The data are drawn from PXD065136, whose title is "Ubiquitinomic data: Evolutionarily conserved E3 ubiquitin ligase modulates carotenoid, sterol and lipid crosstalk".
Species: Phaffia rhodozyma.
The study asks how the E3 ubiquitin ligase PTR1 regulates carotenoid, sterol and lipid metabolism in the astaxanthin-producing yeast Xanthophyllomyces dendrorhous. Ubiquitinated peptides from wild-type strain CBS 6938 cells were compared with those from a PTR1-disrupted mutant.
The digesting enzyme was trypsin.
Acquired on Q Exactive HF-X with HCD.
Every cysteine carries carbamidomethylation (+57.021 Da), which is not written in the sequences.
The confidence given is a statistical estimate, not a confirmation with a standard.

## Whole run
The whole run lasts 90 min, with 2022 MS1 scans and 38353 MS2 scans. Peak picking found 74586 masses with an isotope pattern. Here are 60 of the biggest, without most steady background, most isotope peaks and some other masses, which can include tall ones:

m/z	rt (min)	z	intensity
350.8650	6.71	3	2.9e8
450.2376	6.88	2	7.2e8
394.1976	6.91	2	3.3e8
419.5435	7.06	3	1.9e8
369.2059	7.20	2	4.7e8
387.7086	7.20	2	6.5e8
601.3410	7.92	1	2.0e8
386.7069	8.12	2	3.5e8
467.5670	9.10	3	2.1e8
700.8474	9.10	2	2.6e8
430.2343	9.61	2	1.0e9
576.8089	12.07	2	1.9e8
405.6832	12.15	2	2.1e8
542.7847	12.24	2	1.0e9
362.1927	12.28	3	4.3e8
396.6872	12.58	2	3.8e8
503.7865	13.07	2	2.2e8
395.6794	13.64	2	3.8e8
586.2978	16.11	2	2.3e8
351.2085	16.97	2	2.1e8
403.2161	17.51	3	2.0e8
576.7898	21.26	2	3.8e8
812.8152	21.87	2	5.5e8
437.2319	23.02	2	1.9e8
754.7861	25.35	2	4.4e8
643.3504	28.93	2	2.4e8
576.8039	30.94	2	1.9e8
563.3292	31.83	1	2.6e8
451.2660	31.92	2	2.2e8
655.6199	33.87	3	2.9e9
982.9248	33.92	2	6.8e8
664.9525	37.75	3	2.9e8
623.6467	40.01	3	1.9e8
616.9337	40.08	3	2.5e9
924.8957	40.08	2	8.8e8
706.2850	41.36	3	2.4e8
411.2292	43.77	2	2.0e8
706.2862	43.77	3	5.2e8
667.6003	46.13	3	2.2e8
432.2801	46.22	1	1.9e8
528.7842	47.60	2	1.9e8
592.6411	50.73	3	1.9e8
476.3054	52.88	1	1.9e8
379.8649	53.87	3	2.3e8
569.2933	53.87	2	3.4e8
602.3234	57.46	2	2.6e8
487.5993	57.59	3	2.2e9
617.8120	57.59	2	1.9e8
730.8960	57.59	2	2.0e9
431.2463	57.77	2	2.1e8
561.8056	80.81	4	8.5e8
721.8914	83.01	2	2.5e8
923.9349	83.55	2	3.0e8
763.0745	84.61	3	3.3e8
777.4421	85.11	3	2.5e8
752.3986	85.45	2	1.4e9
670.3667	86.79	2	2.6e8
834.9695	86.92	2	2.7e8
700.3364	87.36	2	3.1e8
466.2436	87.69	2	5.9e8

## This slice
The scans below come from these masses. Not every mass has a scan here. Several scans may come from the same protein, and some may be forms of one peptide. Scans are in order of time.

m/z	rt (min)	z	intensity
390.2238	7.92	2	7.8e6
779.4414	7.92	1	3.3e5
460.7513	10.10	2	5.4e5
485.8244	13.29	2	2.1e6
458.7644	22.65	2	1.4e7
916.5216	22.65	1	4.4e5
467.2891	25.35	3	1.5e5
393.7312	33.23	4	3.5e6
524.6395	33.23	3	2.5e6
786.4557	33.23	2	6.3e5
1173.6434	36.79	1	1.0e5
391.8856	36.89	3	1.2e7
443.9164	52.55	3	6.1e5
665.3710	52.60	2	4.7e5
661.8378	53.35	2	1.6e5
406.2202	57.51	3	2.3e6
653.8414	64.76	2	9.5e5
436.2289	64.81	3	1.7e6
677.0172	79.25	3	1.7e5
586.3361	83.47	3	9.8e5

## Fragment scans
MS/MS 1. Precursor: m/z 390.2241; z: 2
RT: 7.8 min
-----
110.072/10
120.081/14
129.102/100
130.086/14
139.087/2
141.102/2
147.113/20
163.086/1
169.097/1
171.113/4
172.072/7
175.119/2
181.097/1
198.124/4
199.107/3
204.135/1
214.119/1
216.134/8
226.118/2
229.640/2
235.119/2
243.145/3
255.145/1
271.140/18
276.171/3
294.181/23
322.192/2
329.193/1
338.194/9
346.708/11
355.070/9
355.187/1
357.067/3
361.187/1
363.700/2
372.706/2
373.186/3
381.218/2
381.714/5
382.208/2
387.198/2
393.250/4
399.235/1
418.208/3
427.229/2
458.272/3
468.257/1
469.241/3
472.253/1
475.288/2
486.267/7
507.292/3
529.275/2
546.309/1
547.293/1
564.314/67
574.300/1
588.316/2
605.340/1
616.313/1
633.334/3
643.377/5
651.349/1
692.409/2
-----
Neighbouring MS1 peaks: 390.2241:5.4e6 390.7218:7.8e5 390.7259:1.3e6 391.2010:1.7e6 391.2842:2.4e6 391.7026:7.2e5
Best match: SKGNVFK
Estimated confidence: near certain, 99%
Also possible: none
Protein: Ribosomal protein L19 (A0A0F7SLK1, Phaffia rhodozyma)
What each peak is:
* 147.113 = y1 +K
* 294.181 = y2 +F
* 393.250 = y3 +V
* 507.292 = y4 +N
* 564.314 = y5 +G
* 692.409 = y6 +K
* 346.708 = y6²⁺
* 216.134 = b2 +SK
* 387.198 = b4 +GN
* 486.267 = b5 +V
* 633.334 = b6 +F
* 129.102 = y1-H2O
* 130.086 = y1-NH3
* 276.171 = y2-H2O
* 338.194 = y6-NH3²⁺
* 198.124 = b2-H2O
* 199.107 = b2-NH3
* 255.145 = b3-H2O
* 468.257 = b5-H2O
* 469.241 = b5-NH3
* 616.313 = b6-NH3
* 458.272 = a5
* 605.340 = a6
* 381.218 = prec-H2O²⁺
* 381.714 = prec-NH3²⁺
* 172.072 = int(GN)
* 214.119 = int(NV)
* 271.140 = int(GNV)
* 361.187 = int(NVF)
* 399.235 = int(KGNV)
* 418.208 = int(GNVF)
* 120.081 = imm. F

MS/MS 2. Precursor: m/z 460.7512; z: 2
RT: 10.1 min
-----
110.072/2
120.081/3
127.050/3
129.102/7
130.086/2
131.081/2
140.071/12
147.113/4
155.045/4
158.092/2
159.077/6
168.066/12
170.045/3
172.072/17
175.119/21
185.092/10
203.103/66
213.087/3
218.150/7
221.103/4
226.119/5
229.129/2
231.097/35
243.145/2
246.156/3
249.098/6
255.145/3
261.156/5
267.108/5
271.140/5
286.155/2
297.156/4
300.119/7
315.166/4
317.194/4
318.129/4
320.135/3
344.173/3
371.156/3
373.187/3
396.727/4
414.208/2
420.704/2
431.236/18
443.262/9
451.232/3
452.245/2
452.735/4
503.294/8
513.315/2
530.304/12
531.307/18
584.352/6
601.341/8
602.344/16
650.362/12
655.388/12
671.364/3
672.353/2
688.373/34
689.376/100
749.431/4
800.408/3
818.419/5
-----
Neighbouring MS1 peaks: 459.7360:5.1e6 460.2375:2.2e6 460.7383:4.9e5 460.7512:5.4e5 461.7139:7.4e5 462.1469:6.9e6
Best match: GNVFK[+114.0429]NK
Estimated confidence: very likely, 90%
Also possible: none
Protein: Ribosomal protein L19 (A0A0F7SLK1, Phaffia rhodozyma)
What each peak is:
* 147.113 = y1 +K
* 261.156 = y2 +N
* 503.294 = y3 +K[+114.0429]
* 650.362 = y4 +F
* 749.431 = y5 +V
* 172.072 = b2 +GN
* 271.140 = b3 +V
* 129.102 = y1-H2O
* 130.086 = y1-NH3
* 155.045 = b2-NH3
* 243.145 = a3
* 120.081 = imm. F

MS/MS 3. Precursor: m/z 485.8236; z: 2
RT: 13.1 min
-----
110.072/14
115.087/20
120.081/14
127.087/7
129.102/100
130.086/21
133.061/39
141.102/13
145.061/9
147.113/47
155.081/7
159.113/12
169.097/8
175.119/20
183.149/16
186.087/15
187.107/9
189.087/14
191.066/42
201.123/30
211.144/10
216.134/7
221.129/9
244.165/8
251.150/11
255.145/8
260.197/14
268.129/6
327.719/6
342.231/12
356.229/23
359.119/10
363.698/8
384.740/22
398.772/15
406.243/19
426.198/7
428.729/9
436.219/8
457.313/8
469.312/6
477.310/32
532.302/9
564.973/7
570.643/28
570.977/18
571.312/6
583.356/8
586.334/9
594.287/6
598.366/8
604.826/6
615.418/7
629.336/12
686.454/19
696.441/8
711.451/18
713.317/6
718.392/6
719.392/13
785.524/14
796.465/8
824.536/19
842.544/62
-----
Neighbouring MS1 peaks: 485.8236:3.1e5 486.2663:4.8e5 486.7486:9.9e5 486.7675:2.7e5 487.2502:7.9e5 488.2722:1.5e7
Best match: KGVAK[+114.0429]LIK
Estimated confidence: near certain, 99%
Also possible: none
Protein: Ribosomal protein L19 (A0A0F7SLK1, Phaffia rhodozyma)
What each peak is:
* 147.113 = y1 +K
* 260.197 = y2 +I
* 615.418 = y4 +K[+114.0429]L
* 686.454 = y5 +A
* 785.524 = y6 +V
* 842.544 = y7 +G
* 356.229 = b4
* 598.366 = b5 +K[+114.0429]
* 711.451 = b6 +L
* 824.536 = b7 +I
* 129.102 = y1-H2O
* 130.086 = y1-NH3
* 169.097 = b2-NH3
* 477.310 = prec-NH3²⁺
* 469.312 = int(K[+114.0429]LI)

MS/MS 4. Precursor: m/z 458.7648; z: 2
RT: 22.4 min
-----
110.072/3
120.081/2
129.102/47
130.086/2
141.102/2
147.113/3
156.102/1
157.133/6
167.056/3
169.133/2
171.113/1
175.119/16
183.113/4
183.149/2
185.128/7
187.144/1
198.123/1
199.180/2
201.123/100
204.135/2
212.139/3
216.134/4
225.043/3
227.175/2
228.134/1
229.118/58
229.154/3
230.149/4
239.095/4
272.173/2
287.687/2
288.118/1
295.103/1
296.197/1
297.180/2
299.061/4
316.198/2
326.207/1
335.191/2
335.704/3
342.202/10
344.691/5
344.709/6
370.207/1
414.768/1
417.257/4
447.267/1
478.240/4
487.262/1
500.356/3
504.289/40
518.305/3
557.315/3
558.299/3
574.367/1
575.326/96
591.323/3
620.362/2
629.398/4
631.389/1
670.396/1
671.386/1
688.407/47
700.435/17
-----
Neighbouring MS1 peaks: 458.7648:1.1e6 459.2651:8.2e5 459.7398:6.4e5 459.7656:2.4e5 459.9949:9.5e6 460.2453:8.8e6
Best match: DLLASK[+114.0429]R
Estimated confidence: near certain, 99%
Also possible: none
Protein: Ribosomal protein L19 (A0A0F7SLK1, Phaffia rhodozyma)
What each peak is:
* 175.119 = y1 +R
* 417.257 = y2 +K[+114.0429]
* 504.289 = y3 +S
* 575.326 = y4 +A
* 688.407 = y5 +L
* 344.709 = y5²⁺
* 229.118 = b2 +DL
* 342.202 = b3 +L
* 487.262 = y3-NH3
* 557.315 = y4-H2O
* 558.299 = y4-NH3
* 670.396 = y5-H2O
* 671.386 = y5-NH3
* 335.704 = y5-H2O²⁺
* 201.123 = a2
* 157.133 = int(LA-CO)
* 185.128 = int(LA)
* 199.180 = int(LL-CO)
* 227.175 = int(LL)

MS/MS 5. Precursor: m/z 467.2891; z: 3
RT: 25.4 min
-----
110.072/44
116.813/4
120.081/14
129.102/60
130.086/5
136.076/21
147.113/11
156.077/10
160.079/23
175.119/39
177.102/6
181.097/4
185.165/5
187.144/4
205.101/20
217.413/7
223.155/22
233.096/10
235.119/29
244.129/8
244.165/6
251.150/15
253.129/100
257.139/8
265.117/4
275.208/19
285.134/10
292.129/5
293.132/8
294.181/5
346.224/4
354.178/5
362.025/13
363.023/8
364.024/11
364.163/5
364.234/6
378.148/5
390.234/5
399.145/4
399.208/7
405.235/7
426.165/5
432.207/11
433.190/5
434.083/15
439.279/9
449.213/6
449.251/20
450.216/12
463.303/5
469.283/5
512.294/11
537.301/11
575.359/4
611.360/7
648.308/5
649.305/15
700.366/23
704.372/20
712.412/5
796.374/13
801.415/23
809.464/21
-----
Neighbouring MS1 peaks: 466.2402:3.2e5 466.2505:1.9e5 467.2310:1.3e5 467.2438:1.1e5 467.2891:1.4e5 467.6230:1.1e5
Best match: HIIVKPTVIHSR
Estimated confidence: near certain, 99%
Also possible: none
Protein: Ribosomal protein L19 (A0A0F7SLK1, Phaffia rhodozyma)
What each peak is:
* 175.119 = y1 +R
* 399.208 = y3 +HS
* 512.294 = y4 +I
* 611.360 = y5 +V
* 712.412 = y6 +T
* 809.464 = y7 +P
* 405.235 = y7²⁺
* 469.283 = y8²⁺ +K
* 575.359 = y10²⁺ +IV
* 251.150 = b2 +HI
* 364.234 = b3 +I
* 463.303 = b4 +V
* 346.224 = b3-H2O
* 223.155 = a2
* 110.072 = imm. H

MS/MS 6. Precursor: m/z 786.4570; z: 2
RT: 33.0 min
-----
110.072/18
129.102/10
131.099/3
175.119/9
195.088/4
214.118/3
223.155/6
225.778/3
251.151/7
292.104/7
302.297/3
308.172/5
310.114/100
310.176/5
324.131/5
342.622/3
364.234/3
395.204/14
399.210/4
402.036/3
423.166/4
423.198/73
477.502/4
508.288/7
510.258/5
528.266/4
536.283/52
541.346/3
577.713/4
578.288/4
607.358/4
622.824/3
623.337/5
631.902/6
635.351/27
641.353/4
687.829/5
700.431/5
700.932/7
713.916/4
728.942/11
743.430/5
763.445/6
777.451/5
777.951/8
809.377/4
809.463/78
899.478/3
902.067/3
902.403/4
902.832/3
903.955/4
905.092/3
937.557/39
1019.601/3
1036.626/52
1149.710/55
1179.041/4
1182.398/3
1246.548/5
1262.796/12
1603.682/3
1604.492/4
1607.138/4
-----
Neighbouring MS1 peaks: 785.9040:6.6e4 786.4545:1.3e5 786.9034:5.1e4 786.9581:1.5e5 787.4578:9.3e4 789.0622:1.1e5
Against scan 5, the neutral mass is about 172.05 Da heavier. Recurring here: scan 5's y1, y3 and y7. Shifted by that mass: that scan's b2 to 423.198 (b4 here), b3 to 536.283 (b5 here), b4 to 635.351 (b6 here).
Best match: DGHIIVKPTVIHSR
Estimated confidence: near certain, 99%
Also possible: none
Protein: Ribosomal protein L19 (A0A0F7SLK1, Phaffia rhodozyma)
What each peak is:
* 175.119 = y1 +R
* 399.210 = y3 +HS
* 809.463 = y7
* 937.557 = y8 +K
* 1036.626 = y9 +V
* 1149.710 = y10 +I
* 1262.796 = y11 +I
* 631.902 = y11²⁺
* 700.431 = y12²⁺ +H
* 728.942 = y13²⁺ +G
* 310.114 = b3 +DGH
* 423.198 = b4 +I
* 536.283 = b5 +I
* 635.351 = b6 +V
* 763.445 = b7 +K
* 1019.601 = y9-NH3
* 292.104 = b3-H2O
* 395.204 = a4
* 508.288 = a5
* 607.358 = a6
* 777.451 = prec-H2O²⁺
* 195.088 = int(GH)
* 223.155 = int(HI-CO)
* 251.151 = int(HI)
* 308.172 = int(GHI)
* 364.234 = int(HII)
* 110.072 = imm. H
* 700.932 = y12²⁺ isotope
* 777.951 = prec-H2O²⁺ isotope

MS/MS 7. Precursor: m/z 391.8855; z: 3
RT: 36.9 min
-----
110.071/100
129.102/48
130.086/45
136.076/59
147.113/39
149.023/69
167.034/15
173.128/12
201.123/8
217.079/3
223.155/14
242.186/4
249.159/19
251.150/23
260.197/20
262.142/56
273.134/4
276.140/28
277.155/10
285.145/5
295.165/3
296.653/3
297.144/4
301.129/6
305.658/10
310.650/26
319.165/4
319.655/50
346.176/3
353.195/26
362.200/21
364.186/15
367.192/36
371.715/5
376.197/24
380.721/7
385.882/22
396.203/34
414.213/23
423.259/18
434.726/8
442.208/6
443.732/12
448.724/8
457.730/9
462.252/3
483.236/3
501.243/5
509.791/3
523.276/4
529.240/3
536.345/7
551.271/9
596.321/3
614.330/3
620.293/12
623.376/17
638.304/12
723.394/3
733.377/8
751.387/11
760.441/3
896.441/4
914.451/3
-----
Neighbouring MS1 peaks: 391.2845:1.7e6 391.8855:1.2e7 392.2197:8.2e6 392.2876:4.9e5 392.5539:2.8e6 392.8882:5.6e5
Best match: HLYHSLYLK
Estimated confidence: near certain, 99%
Also possible: none
Protein: Ribosomal protein L19 (A0A0F7SLK1, Phaffia rhodozyma)
What each peak is:
* 147.113 = y1 +K
* 260.197 = y2 +L
* 423.259 = y3 +Y
* 536.345 = y4 +L
* 623.376 = y5 +S
* 760.441 = y6 +H
* 380.721 = y6²⁺
* 462.252 = y7²⁺ +Y
* 251.150 = b2 +HL
* 414.213 = b3 +Y
* 551.271 = b4 +H
* 276.140 = b4²⁺
* 638.304 = b5 +S
* 319.655 = b5²⁺
* 751.387 = b6 +L
* 376.197 = b6²⁺
* 914.451 = b7 +Y
* 457.730 = b7²⁺
* 129.102 = y1-H2O
* 130.086 = y1-NH3
* 242.186 = y2-H2O
* 371.715 = y6-H2O²⁺
* 509.791 = y8-H2O²⁺
* 396.203 = b3-H2O
* 620.293 = b5-H2O
* 310.650 = b5-H2O²⁺
* 733.377 = b6-H2O
* 367.192 = b6-H2O²⁺
* 896.441 = b7-H2O
* 448.724 = b7-H2O²⁺
* 223.155 = a2
* 523.276 = a4
* 723.394 = a6
* 385.882 = prec-H2O³⁺
* 173.128 = int(SL-CO)
* 201.123 = int(SL)
* 249.159 = int(LY-CO)
* 273.134 = int(YH-CO)
* 277.155 = int(LY)
* 301.129 = int(YH)
* 346.176 = int(SLY-H2O)
* 364.186 = int(SLY)
* 501.243 = int(LYHS)
* 110.071 = imm. H
* 136.076 = imm. Y

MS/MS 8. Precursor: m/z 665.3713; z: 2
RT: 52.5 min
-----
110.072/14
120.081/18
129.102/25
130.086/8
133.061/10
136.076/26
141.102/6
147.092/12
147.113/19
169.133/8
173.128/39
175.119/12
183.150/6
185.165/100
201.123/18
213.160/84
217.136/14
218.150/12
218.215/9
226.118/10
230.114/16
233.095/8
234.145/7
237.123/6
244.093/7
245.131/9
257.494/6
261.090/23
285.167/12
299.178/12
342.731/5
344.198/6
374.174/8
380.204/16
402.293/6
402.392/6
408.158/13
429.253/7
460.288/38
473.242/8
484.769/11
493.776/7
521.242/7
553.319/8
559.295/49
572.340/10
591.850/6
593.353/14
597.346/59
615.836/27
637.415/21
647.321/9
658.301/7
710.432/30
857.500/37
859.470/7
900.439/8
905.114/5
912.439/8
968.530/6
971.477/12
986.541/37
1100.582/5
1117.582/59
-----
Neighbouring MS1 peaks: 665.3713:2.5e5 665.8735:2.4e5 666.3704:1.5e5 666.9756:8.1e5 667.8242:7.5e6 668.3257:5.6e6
Best match: VLMEFIHK[+114.0429]AK
Estimated confidence: near certain, 99%
Also possible: none
Protein: Ribosomal protein L19 (A0A0F7SLK1, Phaffia rhodozyma)
What each peak is:
* 147.113 = y1 +K
* 218.150 = y2 +A
* 460.288 = y3 +K[+114.0429]
* 597.346 = y4 +H
* 710.432 = y5 +I
* 857.500 = y6 +F
* 429.253 = y6²⁺
* 986.541 = y7 +E
* 493.776 = y7²⁺
* 1117.582 = y8 +M
* 559.295 = y8²⁺
* 615.836 = y9²⁺ +L
* 213.160 = b2 +VL
* 344.198 = b3 +M
* 473.242 = b4 +E
* 129.102 = y1-H2O
* 130.086 = y1-NH3
* 201.123 = y2-NH3
* 968.530 = y7-H2O
* 484.769 = y7-H2O²⁺
* 185.165 = a2
* 217.136 = int(LM-CO)
* 233.095 = int(ME-CO)
* 245.131 = int(LM)
* 261.090 = int(ME)
* 374.174 = int(LME)
* 380.204 = int(HK[+114.0429])
* 408.158 = int(MEF)
* 521.242 = int(LMEF)
* 110.072 = imm. H
* 120.081 = imm. F

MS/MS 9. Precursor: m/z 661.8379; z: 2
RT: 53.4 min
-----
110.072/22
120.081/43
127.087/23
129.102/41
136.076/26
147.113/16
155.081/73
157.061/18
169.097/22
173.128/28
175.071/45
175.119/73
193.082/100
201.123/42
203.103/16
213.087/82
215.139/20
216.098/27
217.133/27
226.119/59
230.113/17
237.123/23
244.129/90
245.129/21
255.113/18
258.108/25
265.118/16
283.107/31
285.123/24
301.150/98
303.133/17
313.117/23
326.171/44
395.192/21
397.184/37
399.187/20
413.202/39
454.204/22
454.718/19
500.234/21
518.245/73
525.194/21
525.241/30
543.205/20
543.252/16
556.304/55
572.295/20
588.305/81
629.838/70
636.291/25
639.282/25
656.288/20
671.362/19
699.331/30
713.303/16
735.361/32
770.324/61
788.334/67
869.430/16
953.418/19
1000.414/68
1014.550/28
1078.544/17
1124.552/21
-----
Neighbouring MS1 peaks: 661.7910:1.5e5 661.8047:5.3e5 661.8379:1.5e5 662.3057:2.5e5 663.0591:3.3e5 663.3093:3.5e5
Best match: FPTK[+114.0429]VQWM[+15.9949]R
Estimated confidence: very likely, 90%
Also possible: none
Protein: Ribosomal protein L19 (A0A0F7SLK1, Phaffia rhodozyma)
What each peak is:
* 175.119 = y1 +R
* 636.291 = y4 +QWM[+15.9949]
* 735.361 = y5 +V
* 1078.544 = y7 +TK[+114.0429]
* 245.129 = b2 +FP
* 572.295 = y4-CH4SO
* 671.362 = y5-CH4SO
* 1014.550 = y7-CH4SO
* 217.133 = a2
* 629.838 = prec-CH4SO²⁺
* 120.081 = imm. F

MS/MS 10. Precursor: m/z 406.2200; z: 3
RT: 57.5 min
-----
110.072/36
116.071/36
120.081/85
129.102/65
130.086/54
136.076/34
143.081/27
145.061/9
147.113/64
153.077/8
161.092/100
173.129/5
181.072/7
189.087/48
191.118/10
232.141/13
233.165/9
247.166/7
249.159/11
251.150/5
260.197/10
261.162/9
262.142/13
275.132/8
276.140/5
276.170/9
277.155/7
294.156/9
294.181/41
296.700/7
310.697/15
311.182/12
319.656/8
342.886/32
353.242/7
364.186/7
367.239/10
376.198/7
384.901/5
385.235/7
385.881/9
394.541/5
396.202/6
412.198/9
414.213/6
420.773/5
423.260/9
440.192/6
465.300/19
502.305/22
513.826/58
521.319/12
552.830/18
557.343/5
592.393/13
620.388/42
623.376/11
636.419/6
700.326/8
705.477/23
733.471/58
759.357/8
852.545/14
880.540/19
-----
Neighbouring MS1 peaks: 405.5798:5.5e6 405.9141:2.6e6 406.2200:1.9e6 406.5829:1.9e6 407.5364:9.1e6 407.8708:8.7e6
Best match: [+43.0058]-HLYHSLYLK
Estimated confidence: long shot, 25%
Also possible: none
Protein: Ribosomal protein L19 (A0A0F7SLK1, Phaffia rhodozyma), if the peptide is right
What each peak is:
* 147.113 = y1 +K
* 260.197 = y2 +L
* 423.260 = y3 +Y
* 623.376 = y5 +SL
* 181.072 = b1 +[+43.0058]-H
* 294.156 = b2 +L
* 129.102 = y1-H2O
* 130.086 = y1-NH3
* 153.077 = a1
* 110.072 = imm. H
* 136.076 = imm. Y

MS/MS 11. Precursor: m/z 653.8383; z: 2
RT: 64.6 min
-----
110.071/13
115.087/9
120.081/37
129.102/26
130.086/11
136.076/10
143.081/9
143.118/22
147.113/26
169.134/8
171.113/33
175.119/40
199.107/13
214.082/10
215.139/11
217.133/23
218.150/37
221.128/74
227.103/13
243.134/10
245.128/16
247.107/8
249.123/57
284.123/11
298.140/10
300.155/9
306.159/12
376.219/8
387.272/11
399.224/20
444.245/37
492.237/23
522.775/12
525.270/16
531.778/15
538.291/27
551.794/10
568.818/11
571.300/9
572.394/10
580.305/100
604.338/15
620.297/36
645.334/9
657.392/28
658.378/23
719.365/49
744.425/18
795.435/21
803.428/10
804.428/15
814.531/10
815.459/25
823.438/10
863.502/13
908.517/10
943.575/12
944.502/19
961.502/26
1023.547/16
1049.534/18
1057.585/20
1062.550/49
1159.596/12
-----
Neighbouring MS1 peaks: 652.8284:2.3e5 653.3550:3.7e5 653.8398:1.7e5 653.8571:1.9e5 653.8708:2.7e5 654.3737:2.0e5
Compared with scan 9, this peptide measures about 16.00 Da lighter. Shared peaks include that scan's b2 and y1. Moved by the same mass: that scan's y4 to 620.297, y5 to 719.365, y7 to 1062.550.
Best match: FPTK[+114.0429]VQWMR
Estimated confidence: near certain, 99%
Also possible: none
Protein: Ribosomal protein L19 (A0A0F7SLK1, Phaffia rhodozyma)
What each peak is:
* 175.119 = y1 +R
* 306.159 = y2 +M
* 492.237 = y3 +W
* 620.297 = y4 +Q
* 719.365 = y5 +V
* 961.502 = y6 +K[+114.0429]
* 1062.550 = y7 +T
* 531.778 = y7²⁺
* 1159.596 = y8 +P
* 580.305 = y8²⁺
* 245.128 = b2 +FP
* 522.775 = y7-H2O²⁺
* 571.300 = y8-H2O²⁺
* 217.133 = a2
* 120.081 = imm. F
Probably mixed in: TFLEASPALQTK, charge 2, m/z 653.36; its peaks: y1 147.113, b2 249.123, y3 376.219, y6 657.392, y7 744.425, y8 815.459, y9 944.502, y10 1057.585

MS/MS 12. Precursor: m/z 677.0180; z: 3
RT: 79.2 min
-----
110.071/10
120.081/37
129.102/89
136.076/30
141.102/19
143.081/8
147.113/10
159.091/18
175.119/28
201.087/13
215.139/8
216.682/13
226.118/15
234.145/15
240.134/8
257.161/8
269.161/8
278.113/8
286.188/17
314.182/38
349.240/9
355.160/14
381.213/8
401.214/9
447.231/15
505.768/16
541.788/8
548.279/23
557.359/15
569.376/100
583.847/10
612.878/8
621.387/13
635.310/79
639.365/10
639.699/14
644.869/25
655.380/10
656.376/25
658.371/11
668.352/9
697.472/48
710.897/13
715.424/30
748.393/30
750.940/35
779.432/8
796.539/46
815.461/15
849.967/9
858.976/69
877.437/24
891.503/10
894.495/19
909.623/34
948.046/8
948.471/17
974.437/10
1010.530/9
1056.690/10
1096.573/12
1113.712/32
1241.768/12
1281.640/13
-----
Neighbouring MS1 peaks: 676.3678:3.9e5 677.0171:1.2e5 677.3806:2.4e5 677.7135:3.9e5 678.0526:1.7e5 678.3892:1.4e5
Best match: KIWLDPQEAAEISTANSR
Estimated confidence: near certain, 99%
Also possible: none
Protein: Ribosomal protein L19 (A0A0F7SLK1, Phaffia rhodozyma)
What each peak is:
* 175.119 = y1 +R
* 447.231 = y4 +ANS
* 548.279 = y5 +T
* 635.310 = y6 +S
* 748.393 = y7 +I
* 877.437 = y8 +E
* 948.471 = y9 +A
* 656.376 = b5
* 1010.530 = b8 +PQE
* 505.768 = b8²⁺
* 1281.640 = b11 +AAE
* 355.160 = int(PQE)
* 159.091 = imm. W

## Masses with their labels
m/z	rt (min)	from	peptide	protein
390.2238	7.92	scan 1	SKGNVFK	Ribosomal protein L19 (A0A0F7SLK1)
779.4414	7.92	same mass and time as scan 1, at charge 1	SKGNVFK	Ribosomal protein L19 (A0A0F7SLK1)
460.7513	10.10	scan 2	GNVFK[+114.0429]NK	Ribosomal protein L19 (A0A0F7SLK1)
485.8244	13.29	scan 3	KGVAK[+114.0429]LIK	Ribosomal protein L19 (A0A0F7SLK1)
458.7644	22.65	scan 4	DLLASK[+114.0429]R	Ribosomal protein L19 (A0A0F7SLK1)
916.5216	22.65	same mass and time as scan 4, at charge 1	DLLASK[+114.0429]R	Ribosomal protein L19 (A0A0F7SLK1)
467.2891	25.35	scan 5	HIIVKPTVIHSR	Ribosomal protein L19 (A0A0F7SLK1)
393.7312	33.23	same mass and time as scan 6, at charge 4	DGHIIVKPTVIHSR	Ribosomal protein L19 (A0A0F7SLK1)
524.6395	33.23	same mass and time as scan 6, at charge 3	DGHIIVKPTVIHSR	Ribosomal protein L19 (A0A0F7SLK1)
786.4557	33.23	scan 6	DGHIIVKPTVIHSR	Ribosomal protein L19 (A0A0F7SLK1)
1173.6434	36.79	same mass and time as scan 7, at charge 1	HLYHSLYLK	Ribosomal protein L19 (A0A0F7SLK1)
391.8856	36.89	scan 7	HLYHSLYLK	Ribosomal protein L19 (A0A0F7SLK1)
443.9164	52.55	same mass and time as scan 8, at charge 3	VLMEFIHK[+114.0429]AK	Ribosomal protein L19 (A0A0F7SLK1)
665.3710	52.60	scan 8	VLMEFIHK[+114.0429]AK	Ribosomal protein L19 (A0A0F7SLK1)
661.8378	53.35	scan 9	FPTK[+114.0429]VQWM[+15.9949]R	Ribosomal protein L19 (A0A0F7SLK1)
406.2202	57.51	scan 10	[+43.0058]-HLYHSLYLK (only a guess)	Ribosomal protein L19 (A0A0F7SLK1), if the peptide is right
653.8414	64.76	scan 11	FPTK[+114.0429]VQWMR	Ribosomal protein L19 (A0A0F7SLK1)
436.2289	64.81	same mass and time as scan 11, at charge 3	FPTK[+114.0429]VQWMR	Ribosomal protein L19 (A0A0F7SLK1)
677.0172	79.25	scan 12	KIWLDPQEAAEISTANSR	Ribosomal protein L19 (A0A0F7SLK1)
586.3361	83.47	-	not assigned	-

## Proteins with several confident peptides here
- Scans 1, 2, 3, 4, 5, 6, 7, 8, 9, 11 and 12: 10 peptides of Ribosomal protein L19 (A0A0F7SLK1, Phaffia rhodozyma). These scans cover residues 24-63, 68-74, 92-100, 121-138 and 140-149 of its 197 residues. Scan 10 may belong here too.